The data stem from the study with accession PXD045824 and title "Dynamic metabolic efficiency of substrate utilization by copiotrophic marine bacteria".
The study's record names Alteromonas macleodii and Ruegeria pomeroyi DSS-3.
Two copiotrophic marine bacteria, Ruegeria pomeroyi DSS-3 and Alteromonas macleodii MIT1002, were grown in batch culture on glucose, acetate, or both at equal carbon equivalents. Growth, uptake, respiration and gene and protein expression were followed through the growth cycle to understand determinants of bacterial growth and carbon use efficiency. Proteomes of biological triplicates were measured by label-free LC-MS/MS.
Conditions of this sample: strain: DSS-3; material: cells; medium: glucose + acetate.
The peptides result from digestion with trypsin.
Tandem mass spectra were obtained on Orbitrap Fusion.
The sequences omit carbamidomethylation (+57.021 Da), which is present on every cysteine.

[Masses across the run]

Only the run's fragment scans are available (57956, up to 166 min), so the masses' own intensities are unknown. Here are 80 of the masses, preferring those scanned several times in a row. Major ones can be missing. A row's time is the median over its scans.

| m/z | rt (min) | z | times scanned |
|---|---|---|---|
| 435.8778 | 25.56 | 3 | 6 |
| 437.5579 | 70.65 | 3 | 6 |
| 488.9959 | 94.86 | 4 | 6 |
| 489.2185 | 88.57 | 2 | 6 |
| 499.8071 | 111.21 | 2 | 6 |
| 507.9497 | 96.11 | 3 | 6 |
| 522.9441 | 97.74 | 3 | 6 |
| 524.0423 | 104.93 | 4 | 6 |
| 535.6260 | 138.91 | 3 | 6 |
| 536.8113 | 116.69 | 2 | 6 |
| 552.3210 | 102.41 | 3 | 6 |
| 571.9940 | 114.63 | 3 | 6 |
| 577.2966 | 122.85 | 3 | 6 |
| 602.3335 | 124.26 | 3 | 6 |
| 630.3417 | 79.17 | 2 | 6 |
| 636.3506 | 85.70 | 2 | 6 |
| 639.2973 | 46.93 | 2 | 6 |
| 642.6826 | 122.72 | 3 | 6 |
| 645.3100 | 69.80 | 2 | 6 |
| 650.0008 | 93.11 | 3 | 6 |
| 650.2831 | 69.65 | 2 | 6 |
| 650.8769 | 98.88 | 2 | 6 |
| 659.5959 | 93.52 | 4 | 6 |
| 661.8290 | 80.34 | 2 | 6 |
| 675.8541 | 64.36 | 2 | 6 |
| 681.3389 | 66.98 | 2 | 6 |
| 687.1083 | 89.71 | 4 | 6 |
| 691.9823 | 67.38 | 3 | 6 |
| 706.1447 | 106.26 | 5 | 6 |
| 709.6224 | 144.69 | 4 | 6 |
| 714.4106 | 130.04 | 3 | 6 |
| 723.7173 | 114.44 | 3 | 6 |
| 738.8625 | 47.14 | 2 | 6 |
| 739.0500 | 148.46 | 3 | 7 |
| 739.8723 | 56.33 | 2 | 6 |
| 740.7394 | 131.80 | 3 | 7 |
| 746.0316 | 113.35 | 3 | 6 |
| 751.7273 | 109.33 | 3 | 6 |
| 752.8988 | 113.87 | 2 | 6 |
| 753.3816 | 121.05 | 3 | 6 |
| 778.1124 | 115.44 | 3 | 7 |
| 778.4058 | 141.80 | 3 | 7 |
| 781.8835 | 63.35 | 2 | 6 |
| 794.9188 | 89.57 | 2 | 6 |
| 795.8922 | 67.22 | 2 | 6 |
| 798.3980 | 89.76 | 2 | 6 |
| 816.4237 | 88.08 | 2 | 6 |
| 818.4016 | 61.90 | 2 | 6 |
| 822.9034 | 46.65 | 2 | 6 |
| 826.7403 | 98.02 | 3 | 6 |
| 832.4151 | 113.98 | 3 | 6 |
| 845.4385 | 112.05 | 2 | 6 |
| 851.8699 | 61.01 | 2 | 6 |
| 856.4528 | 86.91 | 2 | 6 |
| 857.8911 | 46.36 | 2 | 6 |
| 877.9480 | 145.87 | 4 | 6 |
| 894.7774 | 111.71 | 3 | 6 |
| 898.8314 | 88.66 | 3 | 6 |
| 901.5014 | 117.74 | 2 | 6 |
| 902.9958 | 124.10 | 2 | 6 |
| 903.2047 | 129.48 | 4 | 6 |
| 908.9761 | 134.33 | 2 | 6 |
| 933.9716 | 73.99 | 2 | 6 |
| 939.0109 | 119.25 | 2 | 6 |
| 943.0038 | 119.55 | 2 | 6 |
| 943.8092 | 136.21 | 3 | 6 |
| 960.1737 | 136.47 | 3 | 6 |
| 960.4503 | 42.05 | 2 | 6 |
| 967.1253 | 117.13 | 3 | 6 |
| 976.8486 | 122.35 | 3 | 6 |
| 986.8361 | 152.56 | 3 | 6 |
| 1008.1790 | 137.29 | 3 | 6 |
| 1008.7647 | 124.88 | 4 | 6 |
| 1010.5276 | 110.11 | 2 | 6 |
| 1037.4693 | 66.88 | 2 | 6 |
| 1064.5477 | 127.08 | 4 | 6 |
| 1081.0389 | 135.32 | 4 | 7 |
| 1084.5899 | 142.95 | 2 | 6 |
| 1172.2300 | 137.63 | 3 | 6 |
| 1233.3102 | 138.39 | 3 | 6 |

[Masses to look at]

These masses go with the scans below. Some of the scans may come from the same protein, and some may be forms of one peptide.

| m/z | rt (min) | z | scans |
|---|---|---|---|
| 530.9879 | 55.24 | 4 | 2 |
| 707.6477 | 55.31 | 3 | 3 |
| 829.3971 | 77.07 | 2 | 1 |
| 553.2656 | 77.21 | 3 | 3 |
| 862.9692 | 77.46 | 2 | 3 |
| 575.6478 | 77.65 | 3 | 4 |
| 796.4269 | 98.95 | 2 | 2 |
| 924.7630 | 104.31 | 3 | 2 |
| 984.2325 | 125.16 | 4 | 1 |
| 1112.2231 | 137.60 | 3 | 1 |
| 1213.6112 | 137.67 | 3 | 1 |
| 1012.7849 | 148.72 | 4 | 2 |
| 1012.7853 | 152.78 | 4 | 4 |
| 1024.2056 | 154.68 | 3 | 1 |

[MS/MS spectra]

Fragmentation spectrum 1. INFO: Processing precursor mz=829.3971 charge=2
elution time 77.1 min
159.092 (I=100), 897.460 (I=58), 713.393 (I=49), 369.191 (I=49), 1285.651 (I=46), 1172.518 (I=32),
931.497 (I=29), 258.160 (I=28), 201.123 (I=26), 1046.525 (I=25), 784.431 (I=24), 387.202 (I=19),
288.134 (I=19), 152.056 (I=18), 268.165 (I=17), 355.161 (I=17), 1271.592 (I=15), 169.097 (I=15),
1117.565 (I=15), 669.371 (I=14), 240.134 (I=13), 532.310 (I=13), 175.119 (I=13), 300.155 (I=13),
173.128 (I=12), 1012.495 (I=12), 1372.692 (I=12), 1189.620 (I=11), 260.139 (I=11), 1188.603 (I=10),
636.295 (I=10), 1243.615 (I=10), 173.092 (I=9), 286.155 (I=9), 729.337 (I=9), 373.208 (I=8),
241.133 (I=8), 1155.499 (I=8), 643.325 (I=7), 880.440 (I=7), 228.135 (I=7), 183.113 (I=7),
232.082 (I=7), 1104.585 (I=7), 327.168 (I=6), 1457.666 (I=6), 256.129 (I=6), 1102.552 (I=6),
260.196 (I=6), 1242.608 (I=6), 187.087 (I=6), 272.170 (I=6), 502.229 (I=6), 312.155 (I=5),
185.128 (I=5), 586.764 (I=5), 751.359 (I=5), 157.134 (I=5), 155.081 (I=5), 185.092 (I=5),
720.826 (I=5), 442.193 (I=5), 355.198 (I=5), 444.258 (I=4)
Annotation: y2 +IK at 260.196 | y5 +GNT at 532.310 | y6 +H at 669.371 | y8 +PM at 897.460 | y9 +D at 1012.495 | y10 +C at 1172.518 | y10++ at 586.764 | y11 +V at 1271.592 | y11++ at 636.295 | y12 +W at 1457.666 | y12++ at 729.337 | b2 +VT at 201.123 | b3 +W at 387.202 | y8-NH3 at 880.440 | y10-NH3 at 1155.499 | y12-NH3++ at 720.826 | b2-H2O at 183.113 | b3-H2O at 369.191 | a2 at 173.128 | internal WV-CO at 258.160 | internal TW-CO at 260.139 | internal WV at 286.155 | internal TW at 288.134 | immonium W at 159.092
Peptide: VTWVCDPMHGNTIK, probability 99%

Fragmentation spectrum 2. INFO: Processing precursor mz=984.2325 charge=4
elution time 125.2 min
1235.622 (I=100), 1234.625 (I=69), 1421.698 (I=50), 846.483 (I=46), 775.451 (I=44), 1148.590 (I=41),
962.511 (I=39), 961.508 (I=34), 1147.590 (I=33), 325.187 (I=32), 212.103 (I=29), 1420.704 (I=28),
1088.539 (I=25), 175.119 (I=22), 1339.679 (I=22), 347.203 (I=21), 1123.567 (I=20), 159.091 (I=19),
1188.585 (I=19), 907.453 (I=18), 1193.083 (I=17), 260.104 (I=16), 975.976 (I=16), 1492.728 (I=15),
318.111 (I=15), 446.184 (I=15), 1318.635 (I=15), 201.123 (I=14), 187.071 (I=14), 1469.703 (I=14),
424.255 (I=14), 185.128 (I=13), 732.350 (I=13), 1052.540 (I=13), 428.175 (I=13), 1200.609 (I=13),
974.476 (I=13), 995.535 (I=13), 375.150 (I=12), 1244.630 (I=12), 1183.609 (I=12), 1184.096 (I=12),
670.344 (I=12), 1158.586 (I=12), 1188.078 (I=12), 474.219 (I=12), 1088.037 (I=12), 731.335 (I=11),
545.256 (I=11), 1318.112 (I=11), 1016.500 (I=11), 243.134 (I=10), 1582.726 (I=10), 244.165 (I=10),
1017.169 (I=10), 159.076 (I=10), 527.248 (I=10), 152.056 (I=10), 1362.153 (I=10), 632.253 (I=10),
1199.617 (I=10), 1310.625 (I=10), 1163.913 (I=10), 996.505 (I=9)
Annotation: none made
Peptide: no reliable match
Some peaks fit a peptide that may have been co-isolated: VTGTDAWSWDAPFALTAR [z=2] - y1 at 175.119 | b2 at 201.123 | y3 at 347.203 | b5 at 474.219 | b6 at 545.256 | b7 at 731.335 | y7 at 775.451 | y8 at 846.483 | y9 at 961.508 | y10 at 1147.590 | y11 at 1234.625 | y12 at 1420.704

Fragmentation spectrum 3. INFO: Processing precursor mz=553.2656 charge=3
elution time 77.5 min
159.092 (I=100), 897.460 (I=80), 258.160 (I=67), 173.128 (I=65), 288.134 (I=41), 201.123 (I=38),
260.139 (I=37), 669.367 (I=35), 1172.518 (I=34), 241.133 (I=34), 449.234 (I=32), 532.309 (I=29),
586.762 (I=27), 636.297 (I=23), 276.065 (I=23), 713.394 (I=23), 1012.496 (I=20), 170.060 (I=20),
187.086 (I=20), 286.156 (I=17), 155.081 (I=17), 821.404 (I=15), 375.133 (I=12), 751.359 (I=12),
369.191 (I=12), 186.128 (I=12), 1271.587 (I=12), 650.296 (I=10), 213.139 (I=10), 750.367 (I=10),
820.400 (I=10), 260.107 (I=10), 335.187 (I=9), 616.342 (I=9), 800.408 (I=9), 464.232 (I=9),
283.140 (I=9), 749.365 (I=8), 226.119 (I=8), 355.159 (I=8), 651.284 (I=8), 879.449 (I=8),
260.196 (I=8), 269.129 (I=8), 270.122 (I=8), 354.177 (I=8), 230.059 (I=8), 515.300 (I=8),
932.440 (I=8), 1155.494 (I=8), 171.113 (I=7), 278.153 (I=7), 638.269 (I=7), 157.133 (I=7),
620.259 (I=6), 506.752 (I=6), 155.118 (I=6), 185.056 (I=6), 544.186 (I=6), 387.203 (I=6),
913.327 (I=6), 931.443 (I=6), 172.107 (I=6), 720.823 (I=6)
The same neutral mass as scan 1, at another charge and at about the same time. Recurring here: scan 1's y5, y6, y8, y9, y10, y10++, y11 and y11++.
Annotation: y2 +IK at 260.196 | y5 +GNT at 532.309 | y6 +H at 669.367 | y6++ at 335.187 | y7 +M at 800.408 | y8 +P at 897.460 | y8++ at 449.234 | y9 +D at 1012.496 | y9++ at 506.752 | y10 +C at 1172.518 | y10++ at 586.762 | y11 +V at 1271.587 | y11++ at 636.297 | b2 +VT at 201.123 | b3 +W at 387.203 | y8-H2O at 879.449 | y10-NH3 at 1155.494 | y12-NH3++ at 720.823 | b3-H2O at 369.191 | a2 at 173.128 | internal WV-CO at 258.160 | internal VC at 260.107 | internal TW-CO at 260.139 | internal TW-H2O at 270.122 | internal CD at 276.065 | internal WV at 286.156 | internal TW at 288.134 | internal VCD at 375.133 | internal PMHGNT at 638.269 | immonium W at 159.092
Peptide: VTWVCDPMHGNTIK, probability 99%
Probably mixed in: GPQAVADWMK [z=2] - b2 at 155.081 | y2 at 278.153 | b3 at 283.140 | b4 at 354.177 | y3 at 464.232 | y5 at 650.296 | y6 at 749.365 | y7 at 820.400

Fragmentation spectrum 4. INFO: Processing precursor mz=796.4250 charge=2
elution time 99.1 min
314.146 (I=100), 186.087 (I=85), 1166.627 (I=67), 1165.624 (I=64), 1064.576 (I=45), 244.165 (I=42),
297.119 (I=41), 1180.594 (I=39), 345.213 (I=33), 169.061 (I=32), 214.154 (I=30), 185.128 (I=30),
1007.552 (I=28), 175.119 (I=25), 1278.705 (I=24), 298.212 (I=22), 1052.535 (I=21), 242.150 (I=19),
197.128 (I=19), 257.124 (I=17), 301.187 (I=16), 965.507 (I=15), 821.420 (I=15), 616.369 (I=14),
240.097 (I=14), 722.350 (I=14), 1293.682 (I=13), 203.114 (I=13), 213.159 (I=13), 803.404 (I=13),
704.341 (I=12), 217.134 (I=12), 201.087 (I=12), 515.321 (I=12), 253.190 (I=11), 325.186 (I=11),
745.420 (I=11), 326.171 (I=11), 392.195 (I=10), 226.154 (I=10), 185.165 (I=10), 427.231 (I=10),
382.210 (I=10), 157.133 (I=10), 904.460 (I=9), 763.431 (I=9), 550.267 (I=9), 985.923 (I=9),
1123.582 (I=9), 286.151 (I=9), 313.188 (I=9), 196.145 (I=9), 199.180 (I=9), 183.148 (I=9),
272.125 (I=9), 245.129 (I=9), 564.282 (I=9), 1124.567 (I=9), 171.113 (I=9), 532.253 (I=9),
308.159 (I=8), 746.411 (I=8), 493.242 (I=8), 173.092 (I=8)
Annotation: y2 +PK at 244.165 | y3 +T at 345.213 | y5 +AV at 515.321 | y6 +T at 616.369 | y7 +F at 763.431 | y9 +PF at 1007.552 | y10 +G at 1064.576 | y11 +T at 1165.624 | y12 +I at 1278.705 | b2 +GQ at 186.087 | b3 +Q at 314.146 | b4 +I at 427.231 | y2-H2O at 226.154 | y7-H2O at 745.420 | y7-NH3 at 746.411 | b2-NH3 at 169.061 | b3-NH3 at 297.119 | a3 at 286.151 | internal AV at 171.113 | internal TA at 173.092 | internal QI-CO at 214.154 | internal PF-CO at 217.134 | internal QI at 242.150 | internal PF at 245.129 | internal QQ at 257.124 | internal PFF at 392.195 | internal PFFT at 493.242 | internal PFFTA at 564.282 | y11 M+1 at 1166.627
Peptide: GQQITGPFFTAVTPK, probability 99%

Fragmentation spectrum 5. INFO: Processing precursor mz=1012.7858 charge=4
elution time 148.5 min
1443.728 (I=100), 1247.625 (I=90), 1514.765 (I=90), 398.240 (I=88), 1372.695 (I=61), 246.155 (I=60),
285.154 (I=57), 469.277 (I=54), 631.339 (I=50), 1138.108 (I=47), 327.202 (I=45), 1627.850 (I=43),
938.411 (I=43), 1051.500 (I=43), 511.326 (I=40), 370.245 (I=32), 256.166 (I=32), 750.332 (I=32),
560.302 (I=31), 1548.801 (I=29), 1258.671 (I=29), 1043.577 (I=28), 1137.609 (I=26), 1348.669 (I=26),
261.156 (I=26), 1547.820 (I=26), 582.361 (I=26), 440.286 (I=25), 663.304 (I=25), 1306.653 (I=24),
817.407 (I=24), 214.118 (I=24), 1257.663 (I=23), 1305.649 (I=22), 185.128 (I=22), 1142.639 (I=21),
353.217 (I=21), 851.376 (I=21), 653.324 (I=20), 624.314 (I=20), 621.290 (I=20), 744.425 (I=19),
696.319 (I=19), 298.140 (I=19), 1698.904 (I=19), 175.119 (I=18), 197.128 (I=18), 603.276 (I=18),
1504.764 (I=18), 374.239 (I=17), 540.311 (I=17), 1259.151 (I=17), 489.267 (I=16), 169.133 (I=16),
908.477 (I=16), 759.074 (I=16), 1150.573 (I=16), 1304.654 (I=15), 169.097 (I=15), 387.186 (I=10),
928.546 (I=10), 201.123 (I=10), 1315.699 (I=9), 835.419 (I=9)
Annotation: y3++ +FVK at 197.128 | y23++ at 1259.151 | y24++ +I at 1315.699 | b2 +IA at 185.128 | b13 at 1305.649 | b13++ at 653.324 | b31++ at 1627.850 | b13 M+1 at 1306.653
Peptide: IADQPATIVAMHGLIVLVPGSKTYIGLNSFM[+15.9949]TGQDFVK, probability 45%; or AHIALGDLDQAEAILNGAPAEISTKPELEAAHAQLELAR as its M+1 isotope, probability 15%; or something unlisted, probability 40%
The evidence is split between these peptides.

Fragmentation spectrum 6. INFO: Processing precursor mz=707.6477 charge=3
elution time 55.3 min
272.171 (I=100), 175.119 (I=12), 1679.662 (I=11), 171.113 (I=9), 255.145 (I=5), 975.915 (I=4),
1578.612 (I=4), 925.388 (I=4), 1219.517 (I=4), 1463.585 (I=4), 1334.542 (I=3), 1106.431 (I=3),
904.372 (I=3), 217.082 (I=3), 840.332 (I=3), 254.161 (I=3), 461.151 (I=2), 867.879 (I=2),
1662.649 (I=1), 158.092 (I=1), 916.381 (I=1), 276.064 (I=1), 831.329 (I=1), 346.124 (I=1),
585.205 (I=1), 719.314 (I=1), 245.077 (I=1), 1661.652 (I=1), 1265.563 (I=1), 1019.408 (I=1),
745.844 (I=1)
Annotation: y1 +R at 175.119 | y2 +P at 272.171 | y6 at 719.314 | y12++ at 745.844 | y16++ at 975.915 | b2 +AV at 171.113 | b11 at 1265.563 | b15++ at 867.879 | b16++ +D at 925.388 | y1-NH3 at 158.092 | y2-H2O at 254.161 | y2-NH3 at 255.145 | b16-H2O++ at 916.381 | internal TD at 217.082 | internal DE at 245.077 | internal CD at 276.064 | internal TDE at 346.124 | internal TDED at 461.151
Peptide: AVTDEDLSDRYHTACDPR, probability 90%

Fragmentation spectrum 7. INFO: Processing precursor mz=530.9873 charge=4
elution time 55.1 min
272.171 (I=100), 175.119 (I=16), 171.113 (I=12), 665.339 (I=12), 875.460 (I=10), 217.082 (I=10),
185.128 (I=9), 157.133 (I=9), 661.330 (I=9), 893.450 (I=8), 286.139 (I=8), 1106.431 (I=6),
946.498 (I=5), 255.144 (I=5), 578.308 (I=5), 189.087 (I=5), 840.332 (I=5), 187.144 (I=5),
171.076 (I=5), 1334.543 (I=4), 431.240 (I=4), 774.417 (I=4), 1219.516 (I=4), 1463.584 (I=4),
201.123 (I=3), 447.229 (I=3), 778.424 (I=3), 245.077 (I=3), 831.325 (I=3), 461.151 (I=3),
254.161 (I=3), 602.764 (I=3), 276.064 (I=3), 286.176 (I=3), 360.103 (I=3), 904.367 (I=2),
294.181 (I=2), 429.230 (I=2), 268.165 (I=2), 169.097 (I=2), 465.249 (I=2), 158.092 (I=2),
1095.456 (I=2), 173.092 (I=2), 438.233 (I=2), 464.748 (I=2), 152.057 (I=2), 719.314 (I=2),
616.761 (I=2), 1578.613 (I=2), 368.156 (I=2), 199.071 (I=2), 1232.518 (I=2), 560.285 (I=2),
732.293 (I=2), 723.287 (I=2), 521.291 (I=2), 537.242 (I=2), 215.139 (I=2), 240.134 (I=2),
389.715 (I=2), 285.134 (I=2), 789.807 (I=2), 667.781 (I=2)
The same neutral mass as scan 6, at another charge and at about the same time. The peaks in common include scan 6's b2, y1, y2 and y6.
Annotation: y1 +R at 175.119 | y2 +P at 272.171 | y6 at 719.314 | b2 +AV at 171.113 | y1-NH3 at 158.092 | y2-H2O at 254.161 | y2-NH3 at 255.144 | internal DED at 360.103 | internal TDED at 461.151
Peptide: AVTDEDLSDRYHTACDPR, probability 60%; or something unlisted, probability 40%
Probably mixed in: IATLTEHFK [z=2] - b2 at 185.128 | b3 at 286.176 | y2 at 294.181 | y3 at 431.240 | y4 at 560.285 | y5 at 661.330 | y6 at 774.417 | y7 at 875.460 | y8 at 946.498

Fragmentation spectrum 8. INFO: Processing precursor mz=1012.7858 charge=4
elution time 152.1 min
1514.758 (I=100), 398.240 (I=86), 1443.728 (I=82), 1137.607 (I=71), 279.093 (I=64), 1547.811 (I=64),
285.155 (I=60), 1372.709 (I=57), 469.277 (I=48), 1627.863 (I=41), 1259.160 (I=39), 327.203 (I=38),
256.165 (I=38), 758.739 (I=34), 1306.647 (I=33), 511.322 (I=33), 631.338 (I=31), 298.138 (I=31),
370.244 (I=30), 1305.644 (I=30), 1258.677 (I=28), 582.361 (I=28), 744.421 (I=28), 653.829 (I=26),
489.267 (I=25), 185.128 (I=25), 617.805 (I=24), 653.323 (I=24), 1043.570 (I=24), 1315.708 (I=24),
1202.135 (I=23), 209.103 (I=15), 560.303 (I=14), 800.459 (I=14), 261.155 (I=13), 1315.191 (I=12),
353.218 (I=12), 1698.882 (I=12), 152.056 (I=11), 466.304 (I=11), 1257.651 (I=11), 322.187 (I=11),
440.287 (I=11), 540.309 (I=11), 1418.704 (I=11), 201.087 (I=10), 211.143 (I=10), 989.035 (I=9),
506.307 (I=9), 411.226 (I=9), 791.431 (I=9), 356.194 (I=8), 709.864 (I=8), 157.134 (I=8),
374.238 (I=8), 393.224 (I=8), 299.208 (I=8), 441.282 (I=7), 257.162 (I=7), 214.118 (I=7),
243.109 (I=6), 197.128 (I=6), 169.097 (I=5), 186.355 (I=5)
Annotation: y7 at 800.459 | y14 at 1547.811 | y18++ at 989.035 | y21++ +PAE at 1137.607 | y21+++ at 758.739 | y25++ at 1315.191 | b2 +AH at 209.103 | b3 +I at 322.187 | b4 +A at 393.224 | b5 +L at 506.307 | b8 +GDL at 791.431 | b12++ at 617.805 | b13 +A at 1305.644 | b13++ at 653.323 | b14++ +I at 709.864 | internal NGA at 243.109 | internal LNG at 285.155 | internal PAE at 298.138 | internal TKP at 327.203 | internal LNGA at 356.194 | internal ILNG at 398.240 | b13++ M+1 at 653.829 | b13 M+1 at 1306.647
Peptide: AHIALGDLDQAEAILNGAPAEISTKPELEAAHAQLELAR as its M+1 isotope, probability 90%

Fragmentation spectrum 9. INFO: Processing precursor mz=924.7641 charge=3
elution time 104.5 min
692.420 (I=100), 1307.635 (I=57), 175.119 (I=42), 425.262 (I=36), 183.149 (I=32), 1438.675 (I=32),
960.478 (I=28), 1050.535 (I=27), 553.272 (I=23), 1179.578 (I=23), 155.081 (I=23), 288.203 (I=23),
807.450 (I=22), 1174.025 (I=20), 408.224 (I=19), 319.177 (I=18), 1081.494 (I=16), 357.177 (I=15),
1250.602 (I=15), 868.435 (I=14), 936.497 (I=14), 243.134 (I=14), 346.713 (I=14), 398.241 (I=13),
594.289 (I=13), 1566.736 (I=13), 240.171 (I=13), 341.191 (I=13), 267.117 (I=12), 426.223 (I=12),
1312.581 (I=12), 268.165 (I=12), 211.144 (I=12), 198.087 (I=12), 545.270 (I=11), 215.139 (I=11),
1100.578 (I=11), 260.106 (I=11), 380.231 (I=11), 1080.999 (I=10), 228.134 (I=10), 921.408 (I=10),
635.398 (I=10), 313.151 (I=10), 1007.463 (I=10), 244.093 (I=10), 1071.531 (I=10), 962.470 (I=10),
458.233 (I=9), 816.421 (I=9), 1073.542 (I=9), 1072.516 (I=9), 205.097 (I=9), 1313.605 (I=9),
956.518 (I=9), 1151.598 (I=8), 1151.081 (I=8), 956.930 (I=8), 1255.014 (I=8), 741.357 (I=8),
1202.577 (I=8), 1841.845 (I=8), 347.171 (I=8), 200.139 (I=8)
Annotation: y1 +R at 175.119 | y2 +I at 288.203 | y3 +H at 425.262 | y5 +PI at 635.398 | y6 +G at 692.420 | y6++ at 346.713 | y7 +D at 807.450 | y8 +E at 936.497 | y9 +N at 1050.535 | y10 +E at 1179.578 | y11 +A at 1250.602 | y12 +G at 1307.635 | y13 +M at 1438.675 | y14 +Q at 1566.736 | y17 +GSM at 1841.845 | y18++ +A at 956.930 | y19++ +T at 1007.463 | y20++ +F at 1080.999 | y22++ +GE at 1174.025 | b4 at 313.151 | b3-H2O at 198.087 | b5-H2O at 408.224 | b7-H2O at 594.289 | b8-H2O at 741.357 | internal GP at 155.081 | internal PI-CO at 183.149 | internal PI at 211.144 | internal EN at 244.093 | internal MQ at 260.106 | internal GPI at 268.165 | y20++ M+1 at 1081.494
Peptide: GTGPIGEFTAGSMQMGAENEDGPIHIR, probability 99%

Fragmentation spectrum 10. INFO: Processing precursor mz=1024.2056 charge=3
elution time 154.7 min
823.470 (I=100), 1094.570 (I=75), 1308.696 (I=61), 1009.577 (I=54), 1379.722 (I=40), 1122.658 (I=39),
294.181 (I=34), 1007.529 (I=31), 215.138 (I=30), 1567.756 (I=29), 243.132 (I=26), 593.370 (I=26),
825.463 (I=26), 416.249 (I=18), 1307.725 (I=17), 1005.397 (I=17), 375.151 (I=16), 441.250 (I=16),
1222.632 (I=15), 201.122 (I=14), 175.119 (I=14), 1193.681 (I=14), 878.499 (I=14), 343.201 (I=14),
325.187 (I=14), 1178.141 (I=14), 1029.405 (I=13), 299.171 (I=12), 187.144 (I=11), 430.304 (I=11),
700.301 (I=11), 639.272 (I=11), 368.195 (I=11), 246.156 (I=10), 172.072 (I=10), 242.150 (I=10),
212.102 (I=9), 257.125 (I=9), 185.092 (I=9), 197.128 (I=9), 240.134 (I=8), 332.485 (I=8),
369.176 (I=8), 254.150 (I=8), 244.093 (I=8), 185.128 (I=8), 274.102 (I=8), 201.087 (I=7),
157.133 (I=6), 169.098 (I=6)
Annotation: none made
Peptide: unassigned

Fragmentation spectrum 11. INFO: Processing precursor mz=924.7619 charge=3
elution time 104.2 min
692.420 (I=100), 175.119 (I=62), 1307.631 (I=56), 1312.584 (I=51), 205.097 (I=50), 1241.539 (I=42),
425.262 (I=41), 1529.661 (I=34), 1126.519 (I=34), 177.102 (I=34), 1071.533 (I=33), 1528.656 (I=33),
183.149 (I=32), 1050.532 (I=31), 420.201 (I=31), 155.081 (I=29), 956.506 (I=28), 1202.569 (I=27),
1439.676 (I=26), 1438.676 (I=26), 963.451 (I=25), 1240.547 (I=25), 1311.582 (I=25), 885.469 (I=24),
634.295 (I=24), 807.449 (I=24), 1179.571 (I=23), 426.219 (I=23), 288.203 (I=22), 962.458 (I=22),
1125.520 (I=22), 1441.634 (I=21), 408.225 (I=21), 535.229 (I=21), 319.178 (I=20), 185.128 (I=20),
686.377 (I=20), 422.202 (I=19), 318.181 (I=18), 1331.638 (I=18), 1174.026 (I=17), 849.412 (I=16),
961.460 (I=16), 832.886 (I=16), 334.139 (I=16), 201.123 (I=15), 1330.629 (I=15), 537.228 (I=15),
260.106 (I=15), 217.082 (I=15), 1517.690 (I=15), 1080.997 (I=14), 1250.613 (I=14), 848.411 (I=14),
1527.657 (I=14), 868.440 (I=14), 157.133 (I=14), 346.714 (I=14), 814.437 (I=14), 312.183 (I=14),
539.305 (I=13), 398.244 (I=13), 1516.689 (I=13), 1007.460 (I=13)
The same precursor as scan 9 and at about the same time. Recurring here: that scan's y9, y10, y11, y12, y13, y19++, y20++ and y22++.
Annotation: y1 +R at 175.119 | y2 +I at 288.203 | y3 +H at 425.262 | y6 +GPI at 692.420 | y6++ at 346.714 | y7 +D at 807.449 | y9 +NE at 1050.532 | y10 +E at 1179.571 | y11 +A at 1250.613 | y12 +G at 1307.631 | y13 +M at 1438.676 | y19++ at 1007.460 | y20++ +F at 1080.997 | y22++ +GE at 1174.026 | b5-H2O at 408.225 | internal MGA at 260.106 | internal GEF at 334.139 | y13 M+1 at 1439.676
Peptide: GTGPIGEFTAGSMQMGAENEDGPIHIR, probability 99%

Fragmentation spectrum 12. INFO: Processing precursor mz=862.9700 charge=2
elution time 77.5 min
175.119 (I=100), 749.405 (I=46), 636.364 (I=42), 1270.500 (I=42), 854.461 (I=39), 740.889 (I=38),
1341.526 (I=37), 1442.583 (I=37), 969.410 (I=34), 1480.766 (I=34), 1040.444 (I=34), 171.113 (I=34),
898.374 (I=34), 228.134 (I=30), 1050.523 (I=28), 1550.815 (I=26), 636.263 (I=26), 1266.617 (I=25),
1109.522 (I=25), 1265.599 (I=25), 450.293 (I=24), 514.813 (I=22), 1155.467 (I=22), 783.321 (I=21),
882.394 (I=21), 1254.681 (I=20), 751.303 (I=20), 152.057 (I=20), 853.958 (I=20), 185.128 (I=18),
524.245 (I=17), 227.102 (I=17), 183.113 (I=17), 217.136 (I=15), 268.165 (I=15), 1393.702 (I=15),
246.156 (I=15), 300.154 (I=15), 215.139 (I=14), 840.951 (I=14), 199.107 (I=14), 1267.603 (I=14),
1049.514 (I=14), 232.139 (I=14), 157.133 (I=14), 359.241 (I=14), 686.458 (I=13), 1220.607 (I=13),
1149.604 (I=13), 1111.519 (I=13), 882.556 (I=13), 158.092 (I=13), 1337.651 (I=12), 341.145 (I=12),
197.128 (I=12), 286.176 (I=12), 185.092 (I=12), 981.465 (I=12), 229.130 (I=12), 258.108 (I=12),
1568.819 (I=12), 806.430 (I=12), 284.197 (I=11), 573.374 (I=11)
Annotation: y1 +R at 175.119 | y2 +A at 246.156 | y3 +I at 359.241 | y5 +TL at 573.374 | y6 +L at 686.458 | y8++ +GR at 450.293 | y9++ +E at 514.813 | y11++ +NE at 636.364 | y13++ +PE at 749.405 | y14++ +N at 806.430 | b2 +LN at 228.134 | b14 at 1550.815 | y1-NH3 at 158.092 | y2-NH3 at 229.130 | y8-NH3 at 882.556 | y11-NH3 at 1254.681 | y13-NH3 at 1480.766 | y13-NH3++ at 740.889 | precursor-H2O++ at 853.958 | precursor-NH3++ at 854.461 | internal NPE at 341.145
Peptide: LNPENEEGRLTLIAR, probability 99%

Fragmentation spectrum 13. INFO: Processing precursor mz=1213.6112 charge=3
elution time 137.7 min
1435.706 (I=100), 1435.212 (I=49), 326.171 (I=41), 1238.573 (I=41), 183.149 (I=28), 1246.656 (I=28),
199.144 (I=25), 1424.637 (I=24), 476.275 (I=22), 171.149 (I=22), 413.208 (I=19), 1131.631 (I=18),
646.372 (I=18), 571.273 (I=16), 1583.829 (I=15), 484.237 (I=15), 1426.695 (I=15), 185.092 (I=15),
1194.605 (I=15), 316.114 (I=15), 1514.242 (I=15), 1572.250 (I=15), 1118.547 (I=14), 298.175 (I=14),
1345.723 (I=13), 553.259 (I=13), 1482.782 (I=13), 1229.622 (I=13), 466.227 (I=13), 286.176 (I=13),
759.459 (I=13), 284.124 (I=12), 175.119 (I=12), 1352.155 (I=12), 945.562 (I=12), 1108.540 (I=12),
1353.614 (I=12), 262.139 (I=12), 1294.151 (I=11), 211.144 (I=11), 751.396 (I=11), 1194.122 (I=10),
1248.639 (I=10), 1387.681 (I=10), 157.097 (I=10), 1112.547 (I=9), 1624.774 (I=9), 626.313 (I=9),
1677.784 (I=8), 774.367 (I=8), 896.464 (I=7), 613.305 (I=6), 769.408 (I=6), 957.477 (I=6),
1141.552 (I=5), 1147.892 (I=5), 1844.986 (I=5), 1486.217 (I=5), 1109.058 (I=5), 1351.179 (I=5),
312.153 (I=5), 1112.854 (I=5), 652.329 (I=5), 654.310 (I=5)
Annotation: none made
Peptide: not identified
Some peaks fit a peptide that may have been co-isolated: VVSPIDGTPADEAGIEAGDFITHVDGESVLGLTLDK [z=3] - b2 at 199.144 | y2 at 262.139 | b3 at 286.176 | y4 at 476.275 | y7 at 759.459 | b8 at 769.408 | y9 at 945.562 | y11 at 1131.631 | y12 at 1246.656 | y13 at 1345.723 | y14 at 1482.782 | y15 at 1583.829

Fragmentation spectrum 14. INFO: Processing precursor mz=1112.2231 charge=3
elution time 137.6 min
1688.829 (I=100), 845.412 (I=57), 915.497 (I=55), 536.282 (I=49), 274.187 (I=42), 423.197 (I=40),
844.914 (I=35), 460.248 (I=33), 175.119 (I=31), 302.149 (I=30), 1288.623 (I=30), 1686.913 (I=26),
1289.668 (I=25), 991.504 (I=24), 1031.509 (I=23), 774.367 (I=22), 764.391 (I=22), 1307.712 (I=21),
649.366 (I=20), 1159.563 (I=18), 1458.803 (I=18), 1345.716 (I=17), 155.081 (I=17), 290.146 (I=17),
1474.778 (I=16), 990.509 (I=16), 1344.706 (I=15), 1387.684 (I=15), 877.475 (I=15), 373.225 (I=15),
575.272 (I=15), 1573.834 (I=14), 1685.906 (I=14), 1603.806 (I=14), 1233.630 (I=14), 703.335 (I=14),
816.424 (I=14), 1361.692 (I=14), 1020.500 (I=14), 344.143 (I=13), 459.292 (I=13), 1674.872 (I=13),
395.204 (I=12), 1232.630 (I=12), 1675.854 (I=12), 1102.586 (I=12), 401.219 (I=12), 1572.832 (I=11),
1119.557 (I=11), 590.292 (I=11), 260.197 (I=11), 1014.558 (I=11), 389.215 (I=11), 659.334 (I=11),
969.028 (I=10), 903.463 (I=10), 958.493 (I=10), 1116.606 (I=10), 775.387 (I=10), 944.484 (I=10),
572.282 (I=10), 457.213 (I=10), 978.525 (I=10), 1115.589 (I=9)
Annotation: y1 +R at 175.119 | y2 +D at 290.146 | y3 +V at 389.215 | y4 +A at 460.248 | y5 +D at 575.272 | y6 +Q at 703.335 | y7 +L at 816.424 | y8 +Q at 944.484 | y9 +S at 1031.509 | y10 +Q at 1159.563 | y11 +E at 1288.623 | y12 +V at 1387.684 | y15 +PGF at 1688.829 | y15++ at 844.914 | b6 at 590.292 | b8 +PS at 774.367 | b10 +FV at 1020.500 | b6-H2O at 572.282 | internal PGF at 302.149 | internal VED at 344.143 | internal VPGF at 401.219 | y15++ M+1 at 845.412
Peptide: LGFNGTPSFVVEDALVPGFVEQSQLQDAVDR, probability 99%

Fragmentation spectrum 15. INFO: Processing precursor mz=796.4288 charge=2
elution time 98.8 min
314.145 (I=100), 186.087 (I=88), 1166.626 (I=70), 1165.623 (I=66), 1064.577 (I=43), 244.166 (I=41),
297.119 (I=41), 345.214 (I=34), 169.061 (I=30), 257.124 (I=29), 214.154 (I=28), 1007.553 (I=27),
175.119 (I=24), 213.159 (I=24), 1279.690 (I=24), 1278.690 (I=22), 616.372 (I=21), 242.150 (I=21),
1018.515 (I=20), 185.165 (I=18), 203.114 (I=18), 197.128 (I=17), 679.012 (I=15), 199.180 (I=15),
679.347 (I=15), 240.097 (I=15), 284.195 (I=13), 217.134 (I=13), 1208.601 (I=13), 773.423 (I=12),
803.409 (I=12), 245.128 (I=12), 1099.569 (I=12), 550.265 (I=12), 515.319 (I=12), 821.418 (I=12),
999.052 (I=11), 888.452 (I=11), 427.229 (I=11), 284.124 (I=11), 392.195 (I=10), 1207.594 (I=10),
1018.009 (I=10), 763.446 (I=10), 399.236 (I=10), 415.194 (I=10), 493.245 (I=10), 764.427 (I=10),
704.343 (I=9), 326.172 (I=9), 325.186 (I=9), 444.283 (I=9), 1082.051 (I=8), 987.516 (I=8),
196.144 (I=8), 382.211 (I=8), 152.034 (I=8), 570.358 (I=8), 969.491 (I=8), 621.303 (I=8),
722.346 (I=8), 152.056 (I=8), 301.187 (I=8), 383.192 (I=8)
The same precursor as scan 4 and at about the same time. Shared peaks include that scan's b4, y2, y3, y5, y6, y9, y10 and y11.
Annotation: y2 +PK at 244.166 | y3 +T at 345.214 | y4 +V at 444.283 | y5 +A at 515.319 | y6 +T at 616.372 | y9 +PFF at 1007.553 | y10 +G at 1064.577 | y11 +T at 1165.623 | b2 +GQ at 186.087 | b3 +Q at 314.145 | b4 +I at 427.229 | b2-NH3 at 169.061 | b3-NH3 at 297.119 | a4 at 399.236 | internal QI-CO at 214.154 | internal PF-CO at 217.134 | internal QI at 242.150 | internal PF at 245.128 | internal QQ at 257.124 | internal PFF at 392.195 | internal PFFT at 493.245 | y11 M+1 at 1166.626
Peptide: GQQITGPFFTAVTPK, probability 99%

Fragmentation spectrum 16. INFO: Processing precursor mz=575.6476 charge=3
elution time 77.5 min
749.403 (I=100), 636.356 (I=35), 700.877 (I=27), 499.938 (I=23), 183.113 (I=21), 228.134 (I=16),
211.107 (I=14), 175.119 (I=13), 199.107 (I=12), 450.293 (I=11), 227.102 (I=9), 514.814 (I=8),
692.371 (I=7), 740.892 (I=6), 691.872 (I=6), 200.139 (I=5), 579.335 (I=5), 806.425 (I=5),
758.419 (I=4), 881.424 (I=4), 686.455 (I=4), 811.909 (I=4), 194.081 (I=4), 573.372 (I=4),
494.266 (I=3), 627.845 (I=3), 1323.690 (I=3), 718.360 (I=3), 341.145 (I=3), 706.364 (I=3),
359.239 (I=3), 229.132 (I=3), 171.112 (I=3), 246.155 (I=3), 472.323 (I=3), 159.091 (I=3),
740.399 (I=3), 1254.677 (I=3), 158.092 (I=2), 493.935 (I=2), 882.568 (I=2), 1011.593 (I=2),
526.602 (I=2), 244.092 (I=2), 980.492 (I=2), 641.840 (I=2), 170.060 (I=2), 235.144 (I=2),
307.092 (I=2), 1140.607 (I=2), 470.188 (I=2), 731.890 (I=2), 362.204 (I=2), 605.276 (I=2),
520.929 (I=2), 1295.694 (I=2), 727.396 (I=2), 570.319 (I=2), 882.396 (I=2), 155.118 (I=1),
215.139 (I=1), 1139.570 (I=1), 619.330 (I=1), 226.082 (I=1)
Same neutral mass as scan 12, in a different charge state and at about the same time. Shared peaks include scan 12's y3, y5, y6, y8++, y9++, y11++, y13++ and y14++.
Annotation: y1 +R at 175.119 | y2 +A at 246.155 | y3 +I at 359.239 | y4 +L at 472.323 | y5 +T at 573.372 | y6 +L at 686.455 | y8++ +GR at 450.293 | y9++ +E at 514.814 | y10++ +E at 579.335 | y11++ +N at 636.356 | y12++ +E at 700.877 | y13++ +P at 749.403 | y13+++ at 499.938 | y14++ +N at 806.425 | b2 +LN at 228.134 | b13++ at 740.399 | y1-NH3 at 158.092 | y2-NH3 at 229.132 | y9-NH3 at 1011.593 | y11-NH3 at 1254.677 | y11-NH3++ at 627.845 | y12-H2O++ at 691.872 | y12-NH3++ at 692.371 | y13-NH3++ at 740.892 | b2-NH3 at 211.107 | a2 at 200.139 | internal PE-CO at 199.107 | internal LT at 215.139 | internal EN-H2O at 226.082 | internal PE at 227.102 | internal EN at 244.092 | internal NPE at 341.145 | internal PENE at 470.188
Peptide: LNPENEEGRLTLIAR, probability 99%

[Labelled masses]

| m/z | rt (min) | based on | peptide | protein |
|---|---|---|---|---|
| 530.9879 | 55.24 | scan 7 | AVTDEDLSDRYHTACDPR (uncertain) | Phospho-2-dehydro-3-deoxyheptonate aldolase (Q5LS28), if the peptide is right |
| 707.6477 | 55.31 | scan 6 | AVTDEDLSDRYHTACDPR | Phospho-2-dehydro-3-deoxyheptonate aldolase (Q5LS28) |
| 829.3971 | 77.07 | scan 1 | VTWVCDPMHGNTIK | Phospho-2-dehydro-3-deoxyheptonate aldolase (Q5LS28) |
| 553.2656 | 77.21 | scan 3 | VTWVCDPMHGNTIK | Phospho-2-dehydro-3-deoxyheptonate aldolase (Q5LS28) |
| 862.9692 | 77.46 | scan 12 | LNPENEEGRLTLIAR | Phospho-2-dehydro-3-deoxyheptonate aldolase (Q5LS28) |
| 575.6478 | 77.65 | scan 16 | LNPENEEGRLTLIAR | Phospho-2-dehydro-3-deoxyheptonate aldolase (Q5LS28) |
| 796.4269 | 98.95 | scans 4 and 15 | GQQITGPFFTAVTPK | Lipopolysaccharide export system protein LptC (Q5LWN0) |
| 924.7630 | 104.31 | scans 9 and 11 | GTGPIGEFTAGSMQMGAENEDGPIHIR | Lipopolysaccharide export system protein LptC (Q5LWN0) |
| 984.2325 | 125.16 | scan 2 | unknown | - |
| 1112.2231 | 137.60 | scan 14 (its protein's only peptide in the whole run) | LGFNGTPSFVVEDALVPGFVEQSQLQDAVDR | 27kDa outer membrane protein (Q5LKL9) (rests on one peptide) |
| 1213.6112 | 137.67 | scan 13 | unknown | - |
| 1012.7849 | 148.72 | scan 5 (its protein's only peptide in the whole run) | IADQPATIVAMHGLIVLVPGSKTYIGLNSFM[+15.9949]TGQDFVK (only a guess) | Threonine/serine exporter family protein (A0A6T9XUT2), if the peptide is right (rests on one peptide) |
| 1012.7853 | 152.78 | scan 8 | AHIALGDLDQAEAILNGAPAEISTKPELEAAHAQLELAR as its M+1 isotope | Thioredoxin (Q5LMY9) |
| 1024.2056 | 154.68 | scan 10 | unknown | - |

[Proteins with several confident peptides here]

- Scans 1, 3, 6, 12 and 16: 3 peptides of Phospho-2-dehydro-3-deoxyheptonate aldolase (SPO1942, Q5LS28). These scans cover residues 315-329, 353-366 and 418-435 of its 465 residues. Scan 7 may belong here too.
- Scans 4, 9, 11 and 15: 2 peptides of Lipopolysaccharide export system protein LptC (SPO0081, Q5LWN0). These scans cover residues 55-69 and 160-186 of its 202 residues.